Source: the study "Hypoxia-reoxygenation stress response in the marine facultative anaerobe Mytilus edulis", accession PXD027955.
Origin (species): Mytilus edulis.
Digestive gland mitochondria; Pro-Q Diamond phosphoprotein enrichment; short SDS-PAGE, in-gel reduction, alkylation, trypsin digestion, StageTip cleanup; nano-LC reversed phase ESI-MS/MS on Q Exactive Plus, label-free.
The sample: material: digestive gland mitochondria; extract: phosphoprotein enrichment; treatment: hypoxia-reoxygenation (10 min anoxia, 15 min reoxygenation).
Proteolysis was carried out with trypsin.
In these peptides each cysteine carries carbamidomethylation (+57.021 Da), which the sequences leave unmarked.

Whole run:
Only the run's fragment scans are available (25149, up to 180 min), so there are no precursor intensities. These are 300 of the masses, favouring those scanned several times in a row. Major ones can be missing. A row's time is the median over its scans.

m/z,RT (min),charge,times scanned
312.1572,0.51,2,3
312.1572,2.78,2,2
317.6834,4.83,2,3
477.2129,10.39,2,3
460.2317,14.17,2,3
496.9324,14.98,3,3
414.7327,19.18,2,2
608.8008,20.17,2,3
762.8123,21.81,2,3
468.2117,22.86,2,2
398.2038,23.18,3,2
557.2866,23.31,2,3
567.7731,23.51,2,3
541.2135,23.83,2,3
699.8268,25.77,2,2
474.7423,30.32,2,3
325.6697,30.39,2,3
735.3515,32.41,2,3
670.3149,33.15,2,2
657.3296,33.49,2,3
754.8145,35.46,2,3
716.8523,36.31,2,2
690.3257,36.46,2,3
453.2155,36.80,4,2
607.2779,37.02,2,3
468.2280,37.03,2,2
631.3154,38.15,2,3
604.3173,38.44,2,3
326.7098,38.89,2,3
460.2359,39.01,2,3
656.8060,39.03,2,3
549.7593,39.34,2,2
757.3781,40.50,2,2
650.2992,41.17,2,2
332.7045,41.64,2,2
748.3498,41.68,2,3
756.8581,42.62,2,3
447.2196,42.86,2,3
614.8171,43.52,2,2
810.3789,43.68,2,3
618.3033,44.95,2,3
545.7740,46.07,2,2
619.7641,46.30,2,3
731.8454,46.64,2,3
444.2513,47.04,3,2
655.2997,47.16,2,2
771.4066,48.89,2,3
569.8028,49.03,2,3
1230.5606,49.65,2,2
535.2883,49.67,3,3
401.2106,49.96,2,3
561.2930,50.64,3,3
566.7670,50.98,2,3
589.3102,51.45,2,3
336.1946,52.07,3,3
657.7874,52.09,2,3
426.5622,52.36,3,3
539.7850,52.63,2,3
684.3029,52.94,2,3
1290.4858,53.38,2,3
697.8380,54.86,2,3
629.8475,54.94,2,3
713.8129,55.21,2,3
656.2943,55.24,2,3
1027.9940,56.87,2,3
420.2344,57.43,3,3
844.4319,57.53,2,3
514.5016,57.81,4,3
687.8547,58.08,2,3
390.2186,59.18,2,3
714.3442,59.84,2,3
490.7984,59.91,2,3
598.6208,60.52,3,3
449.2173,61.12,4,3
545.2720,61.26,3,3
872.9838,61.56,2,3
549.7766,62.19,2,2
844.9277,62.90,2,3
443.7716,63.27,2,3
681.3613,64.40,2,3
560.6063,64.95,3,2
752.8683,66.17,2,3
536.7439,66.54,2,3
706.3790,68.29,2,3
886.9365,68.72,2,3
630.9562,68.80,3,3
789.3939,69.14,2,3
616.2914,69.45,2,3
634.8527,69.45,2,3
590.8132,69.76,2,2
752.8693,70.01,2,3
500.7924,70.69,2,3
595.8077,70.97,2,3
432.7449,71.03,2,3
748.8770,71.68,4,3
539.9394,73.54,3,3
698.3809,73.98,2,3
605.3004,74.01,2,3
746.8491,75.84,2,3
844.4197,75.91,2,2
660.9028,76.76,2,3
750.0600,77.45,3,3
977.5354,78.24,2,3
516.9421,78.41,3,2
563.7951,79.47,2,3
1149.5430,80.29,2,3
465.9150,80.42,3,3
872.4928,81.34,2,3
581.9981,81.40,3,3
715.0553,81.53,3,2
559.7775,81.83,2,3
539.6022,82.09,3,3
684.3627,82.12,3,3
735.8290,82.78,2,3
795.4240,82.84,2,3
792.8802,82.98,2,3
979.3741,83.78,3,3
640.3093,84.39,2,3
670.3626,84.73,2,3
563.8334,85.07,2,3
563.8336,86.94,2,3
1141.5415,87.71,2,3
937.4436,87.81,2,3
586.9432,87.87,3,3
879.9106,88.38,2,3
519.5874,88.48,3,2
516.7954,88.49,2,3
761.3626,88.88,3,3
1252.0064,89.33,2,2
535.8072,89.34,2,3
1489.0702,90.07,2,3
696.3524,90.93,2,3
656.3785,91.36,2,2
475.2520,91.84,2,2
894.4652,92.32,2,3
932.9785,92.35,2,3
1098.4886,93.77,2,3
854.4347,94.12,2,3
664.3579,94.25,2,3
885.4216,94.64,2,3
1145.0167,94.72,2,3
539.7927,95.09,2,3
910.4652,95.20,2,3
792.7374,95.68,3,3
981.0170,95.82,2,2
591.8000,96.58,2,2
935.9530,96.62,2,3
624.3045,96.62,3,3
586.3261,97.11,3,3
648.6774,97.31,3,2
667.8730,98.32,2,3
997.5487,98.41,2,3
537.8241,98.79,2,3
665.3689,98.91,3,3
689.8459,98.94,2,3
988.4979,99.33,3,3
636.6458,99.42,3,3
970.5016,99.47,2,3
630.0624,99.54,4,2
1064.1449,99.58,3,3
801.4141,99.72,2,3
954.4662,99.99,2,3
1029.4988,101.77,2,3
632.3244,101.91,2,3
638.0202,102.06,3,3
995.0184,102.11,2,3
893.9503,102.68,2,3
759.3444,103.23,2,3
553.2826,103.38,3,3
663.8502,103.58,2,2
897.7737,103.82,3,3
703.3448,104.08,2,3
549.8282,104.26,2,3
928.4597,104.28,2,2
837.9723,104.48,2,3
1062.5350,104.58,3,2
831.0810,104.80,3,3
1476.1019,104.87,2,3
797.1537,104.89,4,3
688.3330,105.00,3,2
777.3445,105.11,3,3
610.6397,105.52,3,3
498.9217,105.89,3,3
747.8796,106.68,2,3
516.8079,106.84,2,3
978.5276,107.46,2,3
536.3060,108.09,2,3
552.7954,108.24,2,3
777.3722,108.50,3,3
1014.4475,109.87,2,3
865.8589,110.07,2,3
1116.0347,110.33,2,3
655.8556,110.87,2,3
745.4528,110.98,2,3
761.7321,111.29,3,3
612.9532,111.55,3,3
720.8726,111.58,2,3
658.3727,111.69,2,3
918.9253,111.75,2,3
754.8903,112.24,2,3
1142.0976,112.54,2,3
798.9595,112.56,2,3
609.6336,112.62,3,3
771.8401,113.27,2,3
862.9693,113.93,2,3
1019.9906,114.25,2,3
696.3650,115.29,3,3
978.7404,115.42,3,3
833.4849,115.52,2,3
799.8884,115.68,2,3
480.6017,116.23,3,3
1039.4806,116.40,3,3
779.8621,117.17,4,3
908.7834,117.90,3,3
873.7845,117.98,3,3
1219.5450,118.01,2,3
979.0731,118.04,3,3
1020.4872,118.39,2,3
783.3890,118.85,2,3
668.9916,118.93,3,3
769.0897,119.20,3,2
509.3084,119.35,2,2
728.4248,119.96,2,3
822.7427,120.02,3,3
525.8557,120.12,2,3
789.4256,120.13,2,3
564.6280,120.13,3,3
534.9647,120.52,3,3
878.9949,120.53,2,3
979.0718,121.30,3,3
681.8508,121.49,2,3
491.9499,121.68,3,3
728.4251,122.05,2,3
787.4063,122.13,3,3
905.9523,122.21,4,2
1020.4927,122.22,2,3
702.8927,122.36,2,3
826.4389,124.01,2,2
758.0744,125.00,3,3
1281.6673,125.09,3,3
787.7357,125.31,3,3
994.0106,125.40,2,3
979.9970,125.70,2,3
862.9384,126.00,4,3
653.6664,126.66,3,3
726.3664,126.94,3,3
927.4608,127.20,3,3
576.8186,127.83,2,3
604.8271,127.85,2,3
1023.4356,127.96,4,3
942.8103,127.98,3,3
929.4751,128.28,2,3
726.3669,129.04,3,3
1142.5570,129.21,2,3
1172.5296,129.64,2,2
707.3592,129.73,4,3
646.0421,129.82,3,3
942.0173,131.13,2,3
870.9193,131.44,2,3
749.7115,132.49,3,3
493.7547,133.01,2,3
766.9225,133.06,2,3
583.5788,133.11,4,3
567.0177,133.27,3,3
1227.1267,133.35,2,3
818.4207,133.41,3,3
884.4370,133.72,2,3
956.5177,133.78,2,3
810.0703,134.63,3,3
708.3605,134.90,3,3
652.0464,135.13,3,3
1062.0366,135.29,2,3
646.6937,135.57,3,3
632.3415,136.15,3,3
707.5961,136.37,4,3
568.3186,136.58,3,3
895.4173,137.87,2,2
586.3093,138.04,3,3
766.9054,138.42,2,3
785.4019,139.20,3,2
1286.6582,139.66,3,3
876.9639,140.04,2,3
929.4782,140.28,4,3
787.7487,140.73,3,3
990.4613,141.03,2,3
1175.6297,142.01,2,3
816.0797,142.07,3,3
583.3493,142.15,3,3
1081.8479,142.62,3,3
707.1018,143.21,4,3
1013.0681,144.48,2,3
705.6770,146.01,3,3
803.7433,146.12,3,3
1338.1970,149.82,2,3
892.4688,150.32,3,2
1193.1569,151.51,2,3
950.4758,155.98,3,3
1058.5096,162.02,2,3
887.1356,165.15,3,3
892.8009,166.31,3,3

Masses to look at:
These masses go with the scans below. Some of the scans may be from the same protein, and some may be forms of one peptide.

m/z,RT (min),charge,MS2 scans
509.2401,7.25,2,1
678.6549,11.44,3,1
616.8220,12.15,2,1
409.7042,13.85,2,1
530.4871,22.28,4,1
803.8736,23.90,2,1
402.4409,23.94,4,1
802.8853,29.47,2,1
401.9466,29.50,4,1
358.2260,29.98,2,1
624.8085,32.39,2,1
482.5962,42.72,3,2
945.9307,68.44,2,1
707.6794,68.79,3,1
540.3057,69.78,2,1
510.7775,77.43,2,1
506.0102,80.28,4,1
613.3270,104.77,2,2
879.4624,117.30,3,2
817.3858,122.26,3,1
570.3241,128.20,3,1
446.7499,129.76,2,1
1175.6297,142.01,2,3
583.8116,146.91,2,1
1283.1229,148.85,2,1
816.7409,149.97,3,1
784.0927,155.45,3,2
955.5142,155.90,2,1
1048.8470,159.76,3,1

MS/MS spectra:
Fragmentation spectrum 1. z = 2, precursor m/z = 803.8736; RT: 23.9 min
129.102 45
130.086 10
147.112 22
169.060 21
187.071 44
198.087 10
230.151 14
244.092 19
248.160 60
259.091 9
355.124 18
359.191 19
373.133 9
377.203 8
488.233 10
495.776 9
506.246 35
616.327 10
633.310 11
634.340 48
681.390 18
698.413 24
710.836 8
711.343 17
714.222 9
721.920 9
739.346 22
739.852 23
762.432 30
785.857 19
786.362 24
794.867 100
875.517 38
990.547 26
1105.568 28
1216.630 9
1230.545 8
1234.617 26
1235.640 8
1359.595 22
First choice: EGGEEDDLKKEETK
Match confidence: near certain
Peak assignments: {"y1-H2O": 129.102, "y1-NH3": 130.086, "y1": 147.112, "b2-H2O": 169.060, "b2": 187.071, "y2-H2O": 230.151, "b3": 244.092, "y2": 248.160, "int(EE)": 259.091, "b4-H2O": 355.124, "y3-H2O": 359.191, "b4": 373.133, "y3": 377.203, "y4-H2O": 488.233, "y8 2+": 495.776, "y4": 506.246, "y5-H2O": 616.327, "y5": 634.340, "y12 2+": 710.836, "b7-H2O": 714.222, "y13 2+": 739.346, "y13 2+ isotope": 739.852, "y6": 762.432, "parent-H2O 2+": 794.867, "y7": 875.517, "y8": 990.547, "y9": 1105.568, "b11": 1230.545, "y10": 1234.617, "b12": 1359.595}

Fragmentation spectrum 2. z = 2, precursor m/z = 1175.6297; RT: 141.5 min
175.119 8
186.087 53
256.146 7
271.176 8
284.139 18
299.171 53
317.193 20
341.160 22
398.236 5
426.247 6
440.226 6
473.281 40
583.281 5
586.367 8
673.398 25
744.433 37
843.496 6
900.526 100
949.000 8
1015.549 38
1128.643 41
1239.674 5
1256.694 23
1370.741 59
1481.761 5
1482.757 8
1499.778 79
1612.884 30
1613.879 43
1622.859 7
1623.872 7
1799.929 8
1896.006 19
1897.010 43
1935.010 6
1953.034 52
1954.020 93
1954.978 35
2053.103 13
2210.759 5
First choice: ANIVGPWIENQLDGVASIGVAAR
Match confidence: near certain
Peak assignments: {"y1": 175.119, "b2": 186.087, "int(PW-CO)": 256.146, "a3": 271.176, "int(PW)": 284.139, "b3": 299.171, "y3": 317.193, "int(GPW)": 341.160, "b4": 398.236, "int(VGPW)": 440.226, "y5": 473.281, "y6": 586.367, "y7": 673.398, "y8": 744.433, "y9": 843.496, "y10": 900.526, "y11": 1015.549, "y12": 1128.643, "y13-NH3": 1239.674, "y13": 1256.694, "y14": 1370.741, "y15-H2O": 1481.761, "y15-NH3": 1482.757, "y15": 1499.778, "y16": 1612.884, "y16 isotope": 1613.879, "y18": 1896.006, "b19": 1935.010, "y19": 1953.034}

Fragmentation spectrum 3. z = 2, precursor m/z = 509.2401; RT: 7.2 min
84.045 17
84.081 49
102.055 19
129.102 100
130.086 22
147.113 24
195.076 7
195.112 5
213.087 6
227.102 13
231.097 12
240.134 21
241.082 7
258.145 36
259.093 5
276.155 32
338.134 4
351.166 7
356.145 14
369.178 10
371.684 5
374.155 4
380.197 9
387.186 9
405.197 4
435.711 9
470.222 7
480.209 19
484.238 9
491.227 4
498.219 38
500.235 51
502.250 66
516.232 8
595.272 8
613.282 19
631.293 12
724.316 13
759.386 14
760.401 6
First choice: EEKEPEEK
Match confidence: near certain
Peak assignments: {"imm. E-H2O": 84.045, "imm. K-NH3": 84.081, "a1": 102.055, "y1-H2O": 129.102, "y1-NH3": 130.086, "y1": 147.113, "int(EP)": 227.102, "a2": 231.097, "b2-H2O": 241.082, "y2-H2O": 258.145, "b2": 259.093, "y2": 276.155, "int(EPE-H2O)": 338.134, "int(EPE)": 356.145, "b3-H2O": 369.178, "y6-NH3 2+": 371.684, "y6 2+": 380.197, "b3": 387.186, "y3": 405.197, "y7-H2O 2+": 435.711, "y4-H2O": 484.238, "b4-H2O": 498.219, "parent-H2O 2+": 500.235, "y4": 502.250, "b4": 516.232, "b5-H2O": 595.272, "b5": 613.282, "y5": 631.293, "b6-H2O": 724.316, "y6": 759.386}

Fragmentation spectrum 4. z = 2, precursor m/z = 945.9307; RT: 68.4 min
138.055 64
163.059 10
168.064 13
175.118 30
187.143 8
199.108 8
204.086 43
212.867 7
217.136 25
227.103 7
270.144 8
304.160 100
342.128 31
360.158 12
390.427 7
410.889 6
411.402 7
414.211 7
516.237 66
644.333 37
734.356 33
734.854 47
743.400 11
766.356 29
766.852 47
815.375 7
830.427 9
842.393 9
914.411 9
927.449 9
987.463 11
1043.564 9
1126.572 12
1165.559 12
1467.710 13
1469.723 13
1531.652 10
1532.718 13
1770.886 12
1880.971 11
First choice: MLDPEDM[Oxidation]VNSVKPDER
Match confidence: near certain
Peak assignments: {"y1": 175.118, "int(PE-CO)": 199.108, "a2": 217.136, "int(PE)": 227.103, "y2": 304.160, "int(DPE)": 342.128, "b3": 360.158, "y4": 516.237, "y5": 644.333, "y13-CH4SO 2+": 734.356, "y13-CH4SO 2+ isotope": 734.854, "y6": 743.400, "y13 2+": 766.356, "y13 2+ isotope": 766.852, "y7": 830.427, "y8-NH3": 927.449, "y13-CH4SO": 1467.710}

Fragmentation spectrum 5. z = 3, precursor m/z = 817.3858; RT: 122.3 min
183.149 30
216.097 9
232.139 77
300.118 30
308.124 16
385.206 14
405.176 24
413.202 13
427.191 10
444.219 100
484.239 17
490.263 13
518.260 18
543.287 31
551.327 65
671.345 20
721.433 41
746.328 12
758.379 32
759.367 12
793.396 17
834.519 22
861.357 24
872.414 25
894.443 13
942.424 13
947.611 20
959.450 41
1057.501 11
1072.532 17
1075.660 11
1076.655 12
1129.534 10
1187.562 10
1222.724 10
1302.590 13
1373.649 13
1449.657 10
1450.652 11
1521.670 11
First choice: SGYPIPSDIAFDDLSNSQVPDGR
Match confidence: near certain
Peak assignments: {"int(SQ)": 216.097, "y2": 232.139, "int(PSD)": 300.118, "b3": 308.124, "b4": 405.176, "int(IPSD)": 413.202, "y4-NH3": 427.191, "y4": 444.219, "int(PSDIA)": 484.239, "a5": 490.263, "b5": 518.260, "y5": 543.287, "y6": 671.345, "y7": 758.379, "y8": 872.414, "y9-NH3": 942.424, "y9": 959.450, "y10": 1072.532, "y11": 1187.562, "y12": 1302.590, "y13": 1449.657, "y13 isotope": 1450.652}

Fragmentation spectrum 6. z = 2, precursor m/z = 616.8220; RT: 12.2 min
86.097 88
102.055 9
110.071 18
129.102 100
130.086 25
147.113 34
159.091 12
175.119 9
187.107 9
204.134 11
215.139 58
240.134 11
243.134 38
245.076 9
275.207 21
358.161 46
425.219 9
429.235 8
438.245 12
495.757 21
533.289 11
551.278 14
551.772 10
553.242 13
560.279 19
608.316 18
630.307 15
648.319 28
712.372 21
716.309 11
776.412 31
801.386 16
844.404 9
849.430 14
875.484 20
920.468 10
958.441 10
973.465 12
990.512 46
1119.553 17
First choice: IEDVKDEEKK
Match confidence: near certain
Peak assignments: {"imm. L/I": 86.097, "imm. E": 102.055, "y1-H2O": 129.102, "y1-NH3": 130.086, "y1": 147.113, "a2": 215.139, "b2": 243.134, "int(ED)": 245.076, "y2": 275.207, "b3": 358.161, "y7-H2O 2+": 429.235, "y7 2+": 438.245, "y8 2+": 495.757, "y4": 533.289, "y9-H2O 2+": 551.278, "y9-NH3 2+": 551.772, "y9 2+": 560.279, "y5-H2O": 630.307, "y5": 648.319, "y6": 776.412, "y7": 875.484, "b8": 958.441, "y8": 990.512, "y9": 1119.553}

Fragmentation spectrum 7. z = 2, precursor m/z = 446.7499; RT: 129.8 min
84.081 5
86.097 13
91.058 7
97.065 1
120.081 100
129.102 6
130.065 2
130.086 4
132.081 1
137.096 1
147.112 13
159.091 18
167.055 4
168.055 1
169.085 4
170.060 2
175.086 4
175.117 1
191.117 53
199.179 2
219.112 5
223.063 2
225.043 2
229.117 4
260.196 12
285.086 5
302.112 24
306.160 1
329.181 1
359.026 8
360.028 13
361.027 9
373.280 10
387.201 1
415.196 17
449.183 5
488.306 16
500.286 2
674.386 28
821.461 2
First choice: AFWDLLK
Match confidence: near certain
Peak assignments: {"imm. K-NH3": 84.081, "imm. L/I": 86.097, "imm. F": 120.081, "y1-H2O": 129.102, "y1-NH3": 130.086, "y1": 147.112, "imm. W": 159.091, "a2": 191.117, "b2": 219.112, "int(DL)": 229.117, "y2": 260.196, "int(WD)": 302.112, "y5-NH3 2+": 329.181, "y3": 373.280, "int(WDL)": 415.196, "int(FWD)": 449.183, "y4": 488.306, "y5": 674.386, "y6": 821.461}

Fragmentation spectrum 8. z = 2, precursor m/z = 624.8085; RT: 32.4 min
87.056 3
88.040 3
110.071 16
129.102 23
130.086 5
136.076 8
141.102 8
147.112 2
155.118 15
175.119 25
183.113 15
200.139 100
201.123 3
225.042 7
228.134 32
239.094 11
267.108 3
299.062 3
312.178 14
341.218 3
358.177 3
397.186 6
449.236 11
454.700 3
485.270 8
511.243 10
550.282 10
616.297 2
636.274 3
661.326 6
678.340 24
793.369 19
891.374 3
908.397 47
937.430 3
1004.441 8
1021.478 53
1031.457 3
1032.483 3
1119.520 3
First choice: NILDDQTHHR
Match confidence: near certain
Peak assignments: {"a1": 87.056, "imm. D": 88.040, "imm. H": 110.071, "y1": 175.119, "a2": 200.139, "b2": 228.134, "y2": 312.178, "b3": 341.218, "y6 2+": 397.186, "y3": 449.236, "y7 2+": 454.700, "y8 2+": 511.243, "y4": 550.282, "parent-NH3 2+": 616.297, "y5": 678.340, "y6": 793.369, "y7-NH3": 891.374, "y7": 908.397, "b8": 937.430, "y8-NH3": 1004.441, "y8": 1021.478}

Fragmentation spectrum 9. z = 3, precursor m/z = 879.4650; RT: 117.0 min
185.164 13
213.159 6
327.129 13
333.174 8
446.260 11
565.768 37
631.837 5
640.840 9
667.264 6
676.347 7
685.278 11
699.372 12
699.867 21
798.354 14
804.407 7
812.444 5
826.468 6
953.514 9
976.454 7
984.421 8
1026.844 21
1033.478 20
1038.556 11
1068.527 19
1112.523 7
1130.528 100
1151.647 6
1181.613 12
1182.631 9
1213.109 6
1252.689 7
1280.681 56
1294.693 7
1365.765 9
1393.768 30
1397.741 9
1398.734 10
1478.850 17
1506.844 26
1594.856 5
First choice: VLDGTALRPDLEILPGGDQTEIGEK
Match confidence: near certain
Peak assignments: {"a2": 185.164, "b2": 213.159, "int(PGGD)": 327.129, "y3": 333.174, "y4": 446.260, "y11 2+": 565.768, "b12-H2O 2+": 631.837, "b12 2+": 640.840, "y6": 676.347, "y7": 804.407, "b8": 826.468, "y9": 976.454, "y10": 1033.478, "b10": 1038.556, "y11-H2O": 1112.523, "y11": 1130.528, "b11": 1151.647, "a12": 1252.689, "b12": 1280.681, "a13": 1365.765, "b13": 1393.768, "a14": 1478.850, "b14": 1506.844}

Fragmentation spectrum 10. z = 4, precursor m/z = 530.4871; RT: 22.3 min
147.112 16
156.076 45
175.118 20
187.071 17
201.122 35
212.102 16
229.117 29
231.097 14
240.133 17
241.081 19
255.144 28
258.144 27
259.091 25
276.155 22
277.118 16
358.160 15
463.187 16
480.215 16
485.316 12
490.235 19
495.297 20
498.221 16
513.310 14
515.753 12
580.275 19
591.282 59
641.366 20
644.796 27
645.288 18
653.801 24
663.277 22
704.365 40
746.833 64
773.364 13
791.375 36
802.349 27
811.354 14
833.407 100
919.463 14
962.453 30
First choice: unassigned

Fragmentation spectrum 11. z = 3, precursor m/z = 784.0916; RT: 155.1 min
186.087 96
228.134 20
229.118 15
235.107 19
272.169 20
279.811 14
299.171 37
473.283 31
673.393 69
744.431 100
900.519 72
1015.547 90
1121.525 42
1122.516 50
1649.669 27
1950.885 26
The same neutral mass as scan 2, in a different charge state, but 14 min later. Recurring here: that scan's b2, b3, y5, y7, y8, y10 and y11.
First choice: ANIVGPWIENQLDGVASIGVAAR
Match confidence: very likely
Peak assignments: {"b2": 186.087, "int(NI)": 228.134, "int(LD)": 229.118, "b3": 299.171, "y5": 473.283, "y7": 673.393, "y8": 744.431, "y10": 900.519, "y11": 1015.547}

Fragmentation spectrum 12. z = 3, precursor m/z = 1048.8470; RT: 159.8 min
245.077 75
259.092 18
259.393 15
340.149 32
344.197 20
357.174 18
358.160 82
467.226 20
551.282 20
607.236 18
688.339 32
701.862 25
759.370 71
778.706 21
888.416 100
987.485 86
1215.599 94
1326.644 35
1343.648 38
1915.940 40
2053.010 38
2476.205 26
First choice: EDLLDM[Oxidation]FIVHSIEEIQDLVEAHEQFK picked at isotope +1
Match confidence: very likely
Peak assignments: {"b2": 245.077, "int(EE)": 259.092, "b3-H2O": 340.149, "int(IQD)": 357.174, "b3": 358.160, "int(HSIE)": 467.226, "y4": 551.282, "y5": 688.339, "y6": 759.370, "y7": 888.416, "y8": 987.485, "y10": 1215.599, "y11-NH3": 1326.644, "y11": 1343.648}

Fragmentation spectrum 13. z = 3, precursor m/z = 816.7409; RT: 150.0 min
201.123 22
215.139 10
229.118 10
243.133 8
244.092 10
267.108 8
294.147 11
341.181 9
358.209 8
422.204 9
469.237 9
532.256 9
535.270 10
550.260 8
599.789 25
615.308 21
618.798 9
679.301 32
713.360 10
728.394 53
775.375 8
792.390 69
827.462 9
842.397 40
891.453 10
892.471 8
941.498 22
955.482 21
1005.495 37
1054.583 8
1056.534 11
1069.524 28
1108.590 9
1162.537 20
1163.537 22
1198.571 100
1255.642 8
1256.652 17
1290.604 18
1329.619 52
First choice: FSELVHEINEMINVLEQQM[Oxidation]K picked at isotope +1
Match confidence: near certain
Peak assignments: {"int(EL-CO)": 215.139, "int(EL)": 243.133, "int(NE)": 244.092, "int(HE)": 267.108, "y2": 294.147, "y3-CH4SO": 358.209, "y3": 422.204, "b8-H2O 2+": 469.237, "b9 2+": 535.270, "y4": 550.260, "b10 2+": 599.789, "y5-CH4SO": 615.308, "y5": 679.301, "b6": 713.360, "y6-CH4SO": 728.394, "y6-NH3": 775.375, "y6": 792.390, "y7-CH4SO": 827.462, "b7": 842.397, "y7": 891.453, "y8-CH4SO": 941.498, "b8": 955.482, "y8": 1005.495, "y9-CH4SO": 1054.583, "b9": 1069.524, "b10": 1198.571, "b11": 1329.619}

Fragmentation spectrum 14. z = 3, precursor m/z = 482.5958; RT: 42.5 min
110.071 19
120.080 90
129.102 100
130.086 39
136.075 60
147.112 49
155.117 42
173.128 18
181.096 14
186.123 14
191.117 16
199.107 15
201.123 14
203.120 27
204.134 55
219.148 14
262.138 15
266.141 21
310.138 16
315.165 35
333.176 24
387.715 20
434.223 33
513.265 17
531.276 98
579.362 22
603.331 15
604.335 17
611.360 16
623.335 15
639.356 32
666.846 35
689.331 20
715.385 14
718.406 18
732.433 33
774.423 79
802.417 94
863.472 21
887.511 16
First choice: LSNRPAYLPTEGK
Match confidence: near certain
Peak assignments: {"y1-H2O": 129.102, "y1-NH3": 130.086, "imm. Y": 136.075, "y1": 147.112, "a2": 173.128, "int(PT-H2O)": 181.096, "y2-H2O": 186.123, "int(PT)": 199.107, "b2": 201.123, "y2": 204.134, "y5 2+": 266.141, "b3": 315.165, "y3": 333.176, "y4": 434.223, "y5-H2O": 513.265, "y5": 531.276, "a6": 611.360, "y11 2+": 623.335, "b6": 639.356, "y12 2+": 666.846, "a7": 774.423, "b7": 802.417}

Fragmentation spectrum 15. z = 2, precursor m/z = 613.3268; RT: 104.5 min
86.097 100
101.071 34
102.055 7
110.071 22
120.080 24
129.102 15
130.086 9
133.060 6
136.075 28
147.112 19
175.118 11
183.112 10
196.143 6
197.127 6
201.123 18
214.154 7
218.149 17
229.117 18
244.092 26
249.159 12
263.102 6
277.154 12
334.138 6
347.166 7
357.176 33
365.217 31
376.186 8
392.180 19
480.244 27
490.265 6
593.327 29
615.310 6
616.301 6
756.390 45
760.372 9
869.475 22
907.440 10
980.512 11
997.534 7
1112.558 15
First choice: IDQLYLDFAK
Match confidence: near certain
Peak assignments: {"imm. L/I": 86.097, "imm. Q": 101.071, "imm. F": 120.080, "y1-H2O": 129.102, "y1-NH3": 130.086, "imm. Y": 136.075, "y1": 147.112, "a2": 201.123, "y2": 218.149, "b2": 229.117, "int(DQ)": 244.092, "int(LY-CO)": 249.159, "int(DF)": 263.102, "int(LY)": 277.154, "int(DFA)": 334.138, "b3": 357.176, "y3": 365.217, "int(LDF)": 376.186, "int(YLD)": 392.180, "y4": 480.244, "y8-H2O 2+": 490.265, "y5": 593.327, "b5-H2O": 615.310, "b5-NH3": 616.301, "y6": 756.390, "y7": 869.475, "y8-NH3": 980.512, "y8": 997.534, "y9": 1112.558}

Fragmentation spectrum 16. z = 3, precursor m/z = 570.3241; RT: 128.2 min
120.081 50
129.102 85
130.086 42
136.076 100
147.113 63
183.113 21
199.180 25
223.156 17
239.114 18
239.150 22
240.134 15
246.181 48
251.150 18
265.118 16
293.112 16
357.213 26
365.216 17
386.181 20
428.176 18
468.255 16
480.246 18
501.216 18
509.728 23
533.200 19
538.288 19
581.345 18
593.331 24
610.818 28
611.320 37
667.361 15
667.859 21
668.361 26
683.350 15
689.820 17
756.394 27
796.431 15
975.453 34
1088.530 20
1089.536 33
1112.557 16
Against scan 15, the neutral mass is about 483.31 Da heavier. Shared peaks include scan 15's y1, y3, y4, y5, y6 and y9.
First choice: ILEKIDQLYLDFAK
Match confidence: very likely
Peak assignments: {"imm. F": 120.081, "y1-H2O": 129.102, "y1-NH3": 130.086, "imm. Y": 136.076, "y1": 147.113, "y3 2+": 183.113, "a2": 199.180, "int(KID)": 357.213, "y3": 365.216, "y4": 480.246, "y5": 593.331, "y6": 756.394, "y9": 1112.557}

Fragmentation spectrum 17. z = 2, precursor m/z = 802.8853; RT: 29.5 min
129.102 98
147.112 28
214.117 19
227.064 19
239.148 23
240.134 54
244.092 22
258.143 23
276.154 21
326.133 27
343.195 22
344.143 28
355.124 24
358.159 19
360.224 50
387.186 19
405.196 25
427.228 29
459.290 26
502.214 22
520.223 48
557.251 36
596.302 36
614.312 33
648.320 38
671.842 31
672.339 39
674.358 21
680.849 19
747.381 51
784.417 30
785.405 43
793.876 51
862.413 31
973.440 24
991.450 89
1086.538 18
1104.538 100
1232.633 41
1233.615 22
First choice: EDQKIEDVKDEEK
Match confidence: near certain
Peak assignments: {"y1-H2O": 129.102, "y1": 147.112, "b2-H2O": 227.064, "int(DQ)": 244.092, "y2-H2O": 258.143, "y2": 276.154, "int(EDV-H2O)": 326.133, "int(DVK)": 343.195, "int(EDV)": 344.143, "b3-H2O": 355.124, "int(IED)": 358.159, "y3-H2O": 387.186, "y3": 405.196, "y4-H2O": 502.214, "y4": 520.223, "b5-H2O": 596.302, "b5": 614.312, "y5": 648.320, "y11-H2O 2+": 671.842, "y11-NH3 2+": 672.339, "y11 2+": 680.849, "y6": 747.381, "parent-H2O 2+": 793.876, "y7": 862.413, "y8-H2O": 973.440, "y8": 991.450, "y9": 1104.538, "y10": 1232.633}

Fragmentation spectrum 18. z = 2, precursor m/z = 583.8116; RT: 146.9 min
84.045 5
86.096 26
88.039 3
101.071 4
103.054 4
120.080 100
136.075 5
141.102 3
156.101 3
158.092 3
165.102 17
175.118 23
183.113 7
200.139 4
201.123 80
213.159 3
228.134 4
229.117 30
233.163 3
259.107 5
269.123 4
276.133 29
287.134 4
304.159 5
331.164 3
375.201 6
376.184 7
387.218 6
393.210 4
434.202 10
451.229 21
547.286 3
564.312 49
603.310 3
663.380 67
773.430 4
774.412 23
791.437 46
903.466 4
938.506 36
First choice: DLFQVIFER
Match confidence: near certain
Peak assignments: {"imm. E-H2O": 84.045, "imm. L/I": 86.096, "a1": 88.039, "imm. Q": 101.071, "imm. F": 120.080, "y1-NH3": 158.092, "y1": 175.118, "int(QV-CO)": 200.139, "a2": 201.123, "int(VI)": 213.159, "int(QV)": 228.134, "b2": 229.117, "int(FQ)": 276.133, "y2-NH3": 287.134, "y2": 304.159, "int(FQV)": 375.201, "b3": 376.184, "y6-H2O 2+": 387.218, "y3-NH3": 434.202, "y3": 451.229, "y4-NH3": 547.286, "y4": 564.312, "b5": 603.310, "y5": 663.380, "y6-H2O": 773.430, "y6-NH3": 774.412, "y6": 791.437, "y7": 938.506}

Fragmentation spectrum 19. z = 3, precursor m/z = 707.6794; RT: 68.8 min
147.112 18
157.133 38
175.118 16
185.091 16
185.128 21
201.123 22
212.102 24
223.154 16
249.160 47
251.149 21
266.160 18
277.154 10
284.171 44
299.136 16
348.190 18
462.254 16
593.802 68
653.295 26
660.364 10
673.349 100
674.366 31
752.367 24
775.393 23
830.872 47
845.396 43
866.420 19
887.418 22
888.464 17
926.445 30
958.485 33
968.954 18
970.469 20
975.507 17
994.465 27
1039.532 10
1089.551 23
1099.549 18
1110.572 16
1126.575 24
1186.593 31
First choice: M[Oxidation]KDVYVQNPALGDPNSLDK picked at isotope +1
Match confidence: very likely
Peak assignments: {"y1": 147.112, "int(PNS)": 299.136, "y4": 462.254, "b5": 653.295, "y6": 673.349, "b6": 752.367, "y8": 845.396, "y9": 958.485, "b8": 994.465, "y11": 1126.575}

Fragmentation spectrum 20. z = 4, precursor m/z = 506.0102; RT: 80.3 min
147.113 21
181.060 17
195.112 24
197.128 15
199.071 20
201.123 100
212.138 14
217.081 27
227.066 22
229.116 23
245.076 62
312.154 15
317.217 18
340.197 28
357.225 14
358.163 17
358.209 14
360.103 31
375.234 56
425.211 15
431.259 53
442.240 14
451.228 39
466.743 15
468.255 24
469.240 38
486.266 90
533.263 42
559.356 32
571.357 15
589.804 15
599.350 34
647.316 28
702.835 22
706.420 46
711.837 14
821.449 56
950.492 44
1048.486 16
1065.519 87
First choice: KAGTQIEDIDEDFKNGLK
Match confidence: near certain
Peak assignments: {"y1": 147.113, "int(DI-CO)": 201.123, "int(ED-CO)": 217.081, "int(ED-H2O)": 227.066, "int(DI)": 229.116, "int(ED)": 245.076, "y3": 317.217, "b4-H2O": 340.197, "int(IED)": 358.163, "b4": 358.209, "int(DED)": 360.103, "y4": 431.259, "y8-H2O 2+": 466.743, "b5-H2O": 468.255, "b5-NH3": 469.240, "b5": 486.266, "y9 2+": 533.263, "y5": 559.356, "a6": 571.357, "y10 2+": 589.804, "b6": 599.350, "y11 2+": 647.316, "y12-H2O 2+": 702.835, "y6": 706.420, "y12 2+": 711.837, "y7": 821.449, "y8": 950.492, "y9-NH3": 1048.486, "y9": 1065.519}

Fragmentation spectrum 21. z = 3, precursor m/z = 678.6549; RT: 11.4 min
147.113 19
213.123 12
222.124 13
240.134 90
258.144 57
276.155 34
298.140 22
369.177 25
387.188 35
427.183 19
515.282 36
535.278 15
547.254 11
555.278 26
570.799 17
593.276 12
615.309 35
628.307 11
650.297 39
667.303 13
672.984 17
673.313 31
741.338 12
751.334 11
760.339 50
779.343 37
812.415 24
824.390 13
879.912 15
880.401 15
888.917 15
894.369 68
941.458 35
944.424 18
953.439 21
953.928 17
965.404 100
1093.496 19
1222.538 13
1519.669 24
First choice: KEEKPAEEKADEGSTEEK
Match confidence: near certain
Peak assignments: {"y1": 147.113, "b2-H2O": 240.134, "b2": 258.144, "y2": 276.155, "int(PAE)": 298.140, "b3-H2O": 369.177, "b3": 387.188, "int(PAEE)": 427.183, "b4": 515.282, "b9 2+": 535.278, "y10 2+": 547.254, "int(PAEEK)": 555.278, "b10 2+": 570.799, "y5": 593.276, "b11 2+": 628.307, "y6": 650.297, "parent-NH3 3+": 672.984, "parent-NH3 3+ isotope": 673.313, "y14-H2O 2+": 751.334, "y14 2+": 760.339, "y7": 779.343, "b7": 812.415, "y15 2+": 824.390, "b16 2+": 879.912, "y16-NH3 2+": 880.401, "y16 2+": 888.917, "y8": 894.369, "b8": 941.458, "b17 2+": 944.424, "y17 2+": 953.439, "y9": 965.404, "y10": 1093.496, "y11": 1222.538, "y14": 1519.669}

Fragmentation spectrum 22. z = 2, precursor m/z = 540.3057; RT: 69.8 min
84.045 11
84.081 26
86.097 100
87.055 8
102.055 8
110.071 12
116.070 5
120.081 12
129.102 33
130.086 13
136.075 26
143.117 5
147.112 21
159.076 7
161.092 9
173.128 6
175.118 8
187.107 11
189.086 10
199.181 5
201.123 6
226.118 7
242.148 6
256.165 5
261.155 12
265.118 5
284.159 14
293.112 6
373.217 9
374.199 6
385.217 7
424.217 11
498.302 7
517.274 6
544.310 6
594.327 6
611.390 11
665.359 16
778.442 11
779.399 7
First choice: TSIIAAVYNK
Match confidence: near certain
Peak assignments: {"imm. K-NH3": 84.081, "imm. L/I": 86.097, "imm. N": 87.055, "y1-H2O": 129.102, "y1-NH3": 130.086, "imm. Y": 136.075, "y1": 147.112, "a2": 161.092, "int(SI-CO)": 173.128, "b2": 189.086, "int(SI)": 201.123, "int(AAV)": 242.148, "int(IAA)": 256.165, "y2": 261.155, "b3-H2O": 284.159, "y3": 424.217, "y5": 594.327, "y6": 665.359, "y7": 778.442}

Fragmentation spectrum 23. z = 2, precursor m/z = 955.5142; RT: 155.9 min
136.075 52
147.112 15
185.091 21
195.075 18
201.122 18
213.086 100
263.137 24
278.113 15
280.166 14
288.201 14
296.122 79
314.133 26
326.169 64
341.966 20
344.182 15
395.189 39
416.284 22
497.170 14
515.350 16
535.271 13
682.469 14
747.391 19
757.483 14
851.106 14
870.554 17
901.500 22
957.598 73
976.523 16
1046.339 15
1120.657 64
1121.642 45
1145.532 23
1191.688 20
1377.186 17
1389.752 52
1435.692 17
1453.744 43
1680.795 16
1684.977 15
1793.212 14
First choice: ETLIDM[Oxidation]AYSLIEVGLVK
Match confidence: near certain
Peak assignments: {"imm. Y": 136.075, "y1": 147.112, "int(SL)": 201.122, "b2-H2O": 213.086, "b3-H2O": 326.169, "b3": 344.182, "y4": 416.284, "int(DM[Oxidation]AY)": 497.170, "y5": 515.350, "y7": 757.483, "y8": 870.554, "y9": 957.598, "y10": 1120.657, "y11": 1191.688, "y13-CH4SO": 1389.752, "y13": 1453.744}

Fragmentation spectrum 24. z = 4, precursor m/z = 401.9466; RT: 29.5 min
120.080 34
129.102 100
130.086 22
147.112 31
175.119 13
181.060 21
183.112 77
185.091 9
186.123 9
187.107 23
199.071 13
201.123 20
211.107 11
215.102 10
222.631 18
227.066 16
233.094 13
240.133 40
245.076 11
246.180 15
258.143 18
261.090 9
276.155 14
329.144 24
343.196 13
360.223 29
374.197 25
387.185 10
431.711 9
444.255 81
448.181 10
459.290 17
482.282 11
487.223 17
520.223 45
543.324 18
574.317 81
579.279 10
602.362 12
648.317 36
Same neutral mass as scan 17, at another charge and at about the same time. The peaks in common include scan 17's y1, y2, y4 and y5.
First choice: EDQKIEDVKDEEK
Match confidence: near certain
Peak assignments: {"y1-H2O": 129.102, "y1-NH3": 130.086, "y1": 147.112, "b2-H2O": 227.066, "b2": 245.076, "y2-H2O": 258.143, "y2": 276.155, "int(DVK)": 343.196, "y6 2+": 374.197, "y3-H2O": 387.185, "y7 2+": 431.711, "y8-H2O 2+": 487.223, "y4": 520.223, "y5": 648.317}

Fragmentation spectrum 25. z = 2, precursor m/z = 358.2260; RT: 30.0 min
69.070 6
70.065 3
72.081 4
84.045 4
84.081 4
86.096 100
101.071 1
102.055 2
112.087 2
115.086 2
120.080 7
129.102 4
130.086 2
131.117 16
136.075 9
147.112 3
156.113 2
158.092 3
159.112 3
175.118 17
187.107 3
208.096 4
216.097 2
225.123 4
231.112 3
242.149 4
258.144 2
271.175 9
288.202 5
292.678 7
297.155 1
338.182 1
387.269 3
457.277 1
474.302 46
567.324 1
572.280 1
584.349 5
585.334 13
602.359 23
First choice: AGISVIR
Match confidence: very likely
Peak assignments: {"imm. V": 72.081, "imm. L/I": 86.096, "a2": 101.071, "imm. R-NH3": 112.087, "y1-NH3": 158.092, "int(SV-CO)": 159.112, "y1": 175.118, "int(SV)": 187.107, "b3": 242.149, "int(GIS)": 258.144, "y2-NH3": 271.175, "y2": 288.202, "y3": 387.269, "y4-NH3": 457.277, "y4": 474.302}

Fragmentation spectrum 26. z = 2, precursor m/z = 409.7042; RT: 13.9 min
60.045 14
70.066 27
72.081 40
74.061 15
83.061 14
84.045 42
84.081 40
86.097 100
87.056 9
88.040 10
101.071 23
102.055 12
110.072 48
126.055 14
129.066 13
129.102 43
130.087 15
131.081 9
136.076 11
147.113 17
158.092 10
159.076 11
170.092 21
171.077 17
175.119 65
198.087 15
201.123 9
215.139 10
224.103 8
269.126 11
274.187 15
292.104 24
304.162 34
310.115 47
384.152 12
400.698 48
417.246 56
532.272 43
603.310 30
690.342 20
First choice: QSADIER
Match confidence: near certain
Peak assignments: {"imm. S": 60.045, "imm. E-H2O": 84.045, "imm. L/I": 86.097, "imm. D": 88.040, "a1": 101.071, "imm. E": 102.055, "int(SA-CO)": 131.081, "y1-NH3": 158.092, "int(SA)": 159.076, "y1": 175.119, "b2-H2O": 198.087, "b3-H2O": 269.126, "y2": 304.162, "b4-H2O": 384.152, "parent-H2O 2+": 400.698, "y3": 417.246, "y4": 532.272, "y5": 603.310, "y6": 690.342}

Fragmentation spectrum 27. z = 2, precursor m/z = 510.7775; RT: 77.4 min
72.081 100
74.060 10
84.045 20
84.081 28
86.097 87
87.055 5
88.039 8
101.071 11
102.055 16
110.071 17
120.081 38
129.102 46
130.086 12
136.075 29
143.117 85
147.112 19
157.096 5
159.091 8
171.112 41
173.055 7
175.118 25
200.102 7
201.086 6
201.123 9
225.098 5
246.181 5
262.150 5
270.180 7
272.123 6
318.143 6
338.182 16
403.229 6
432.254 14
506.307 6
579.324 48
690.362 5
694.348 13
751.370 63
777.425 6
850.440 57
First choice: AVVGDFGLSR
Match confidence: near certain
Peak assignments: {"imm. V": 72.081, "imm. L/I": 86.097, "imm. D": 88.039, "imm. F": 120.081, "int(VG-CO)": 129.102, "a2": 143.117, "int(VG)": 157.096, "b2": 171.112, "int(GD)": 173.055, "y1": 175.118, "int(LS)": 201.123, "y2": 262.150, "b3": 270.180, "int(VGD)": 272.123, "y4": 432.254, "y5": 579.324, "y6": 694.348, "y7": 751.370, "y8": 850.440}

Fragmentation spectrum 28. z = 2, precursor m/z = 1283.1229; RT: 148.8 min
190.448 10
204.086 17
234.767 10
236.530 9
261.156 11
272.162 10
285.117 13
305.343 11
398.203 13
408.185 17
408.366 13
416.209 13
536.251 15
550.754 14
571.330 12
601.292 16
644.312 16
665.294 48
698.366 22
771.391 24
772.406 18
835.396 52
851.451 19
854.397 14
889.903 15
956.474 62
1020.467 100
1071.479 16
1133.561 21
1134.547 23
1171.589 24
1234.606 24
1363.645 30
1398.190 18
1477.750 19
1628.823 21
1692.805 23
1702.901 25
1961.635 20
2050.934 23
First choice: AGSSLVDLESELETIGQGIEQM[Oxidation]NK picked at isotope +1
Match confidence: very likely
Peak assignments: {"y2": 261.156, "int(TIG)": 272.162, "b4-H2O": 285.117, "b5-H2O": 398.203, "y3": 408.185, "b5": 416.209, "y4": 536.251, "y5-CH4SO": 601.292, "y5": 665.294, "y7": 835.396, "y9-CH4SO": 956.474, "y9": 1020.467, "y10": 1133.561, "y11": 1234.606, "y12": 1363.645, "y15": 1692.805}

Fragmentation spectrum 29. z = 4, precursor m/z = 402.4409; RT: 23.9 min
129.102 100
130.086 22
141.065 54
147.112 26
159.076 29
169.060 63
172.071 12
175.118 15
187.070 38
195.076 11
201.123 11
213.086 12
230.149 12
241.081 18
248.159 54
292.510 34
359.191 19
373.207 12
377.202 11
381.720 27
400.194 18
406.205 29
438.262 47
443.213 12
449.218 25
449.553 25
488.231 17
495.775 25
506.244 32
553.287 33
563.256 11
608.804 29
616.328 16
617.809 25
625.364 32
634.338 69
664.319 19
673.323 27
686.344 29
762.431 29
Same neutral mass as scan 1, at another charge and at about the same time. The peaks in common include scan 1's b2, y1, y2, y3, y4, y5, y6 and y8 2+.
First choice: EGGEEDDLKKEETK
Match confidence: near certain
Peak assignments: {"y1-H2O": 129.102, "y1-NH3": 130.086, "y1": 147.112, "a2": 159.076, "b2-H2O": 169.060, "b2": 187.070, "y2-H2O": 230.149, "y2": 248.159, "y7 3+": 292.510, "y3-H2O": 359.191, "y6-NH3 2+": 373.207, "y3": 377.202, "y6 2+": 381.720, "y7 2+": 438.262, "y4-H2O": 488.231, "y8 2+": 495.775, "y4": 506.244, "y9 2+": 553.287, "y10-H2O 2+": 608.804, "y5-H2O": 616.328, "y10 2+": 617.809, "y5": 634.338, "y11-H2O 2+": 673.323, "y6": 762.431}

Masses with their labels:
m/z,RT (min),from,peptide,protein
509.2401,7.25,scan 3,EEKEPEEK,NAD-dependent epimerase/dehydratase domain-containing protein (A0A8S3SEA7)
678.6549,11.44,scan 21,KEEKPAEEKADEGSTEEK,NAD-dependent epimerase/dehydratase domain-containing protein (A0A8S3SEA7)
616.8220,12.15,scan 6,IEDVKDEEKK,NAD-dependent epimerase/dehydratase domain-containing protein (A0A8S3SEA7)
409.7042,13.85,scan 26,QSADIER,FNBP1 (A0A8S3R946)
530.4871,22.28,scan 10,no label,-
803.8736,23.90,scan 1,EGGEEDDLKKEETK,NAD-dependent epimerase/dehydratase domain-containing protein (A0A8S3SEA7)
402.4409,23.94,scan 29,EGGEEDDLKKEETK,NAD-dependent epimerase/dehydratase domain-containing protein (A0A8S3SEA7)
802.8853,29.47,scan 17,EDQKIEDVKDEEK,NAD-dependent epimerase/dehydratase domain-containing protein (A0A8S3SEA7)
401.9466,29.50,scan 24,EDQKIEDVKDEEK,NAD-dependent epimerase/dehydratase domain-containing protein (A0A8S3SEA7)
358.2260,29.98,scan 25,AGISVIR,T-complex protein 1 subunit gamma (A0A8S3USK8)
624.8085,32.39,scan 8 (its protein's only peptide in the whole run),NILDDQTHHR,TMED7 (A0A8S3UD45) (rests on one peptide)
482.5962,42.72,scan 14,LSNRPAYLPTEGK,F-actin cross-linking protein (A0A8S3Q5J1)
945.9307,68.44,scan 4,MLDPEDM[Oxidation]VNSVKPDER,F-actin cross-linking protein (A0A8S3Q5J1)
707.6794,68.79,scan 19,M[Oxidation]KDVYVQNPALGDPNSLDK picked at isotope +1,FNBP1 (A0A8S3R946)
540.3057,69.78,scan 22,TSIIAAVYNK,ABCC1 (A0A8S3VJK1)
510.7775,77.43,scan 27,AVVGDFGLSR,Hepatocyte growth factor receptor (A0A8S3QNN8)
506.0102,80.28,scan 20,KAGTQIEDIDEDFKNGLK,F-actin cross-linking protein (A0A8S3Q5J1)
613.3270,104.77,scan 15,IDQLYLDFAK,F-actin cross-linking protein (A0A8S3Q5J1)
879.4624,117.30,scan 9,VLDGTALRPDLEILPGGDQTEIGEK,ABCC1 (A0A8S3VJK1)
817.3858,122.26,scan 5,SGYPIPSDIAFDDLSNSQVPDGR,FNBP1 (A0A8S3R946)
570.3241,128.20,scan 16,ILEKIDQLYLDFAK,F-actin cross-linking protein (A0A8S3Q5J1)
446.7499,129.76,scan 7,AFWDLLK,FNBP1 (A0A8S3R946)
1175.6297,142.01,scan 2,ANIVGPWIENQLDGVASIGVAAR,F-actin cross-linking protein (A0A8S3Q5J1)
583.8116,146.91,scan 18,DLFQVIFER,DAB2 (A0A8S3PY17)
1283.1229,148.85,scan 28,AGSSLVDLESELETIGQGIEQM[Oxidation]NK picked at isotope +1,DAB2 (A0A8S3PY17)
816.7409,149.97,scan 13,FSELVHEINEMINVLEQQM[Oxidation]K picked at isotope +1,Hepatocyte growth factor receptor (A0A8S3QNN8)
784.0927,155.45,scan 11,ANIVGPWIENQLDGVASIGVAAR,F-actin cross-linking protein (A0A8S3Q5J1)
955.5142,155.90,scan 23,ETLIDM[Oxidation]AYSLIEVGLVK,NAD-dependent epimerase/dehydratase domain-containing protein (A0A8S3SEA7)
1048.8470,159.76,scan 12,EDLLDM[Oxidation]FIVHSIEEIQDLVEAHEQFK picked at isotope +1,F-actin cross-linking protein (A0A8S3Q5J1)

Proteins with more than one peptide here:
- Scans 1, 3, 6, 17, 21, 23, 24 and 29: 6 peptides of NAD-dependent epimerase/dehydratase domain-containing protein (MEDL_32712, A0A8S3SEA7). These scans cover residues 334-350, 391-426 and 431-448 of its 450 residues.
- Scans 2, 4, 11, 12, 14, 15, 16 and 20: 7 peptides of F-actin cross-linking protein (MEDL_7186, A0A8S3Q5J1). These scans cover residues 44-61, 218-233, 344-356, 500-513, 527-552 and 635-657 of its 888 residues.
- Scans 5, 7, 19 and 26: 4 peptides of FNBP1 (MEDL_18823, A0A8S3R946). These scans cover residues 71-77, 232-238, 273-295 and 381-399 of its 572 residues.
- Scans 9 and 22: 2 peptides of ABCC1 (MEDL_68229, A0A8S3VJK1). These scans cover residues 398-407 and 689-713 of its 1197 residues.
- Scans 13 and 27: 2 peptides of Hepatocyte growth factor receptor (MEDL_10144, A0A8S3QNN8). These scans cover residues 1253-1262 and 1364-1383 of its 1426 residues.
- Scans 18 and 28: 2 peptides of DAB2 (MEDL_3082, A0A8S3PY17). These scans cover residues 176-184 and 258-281 of its 864 residues.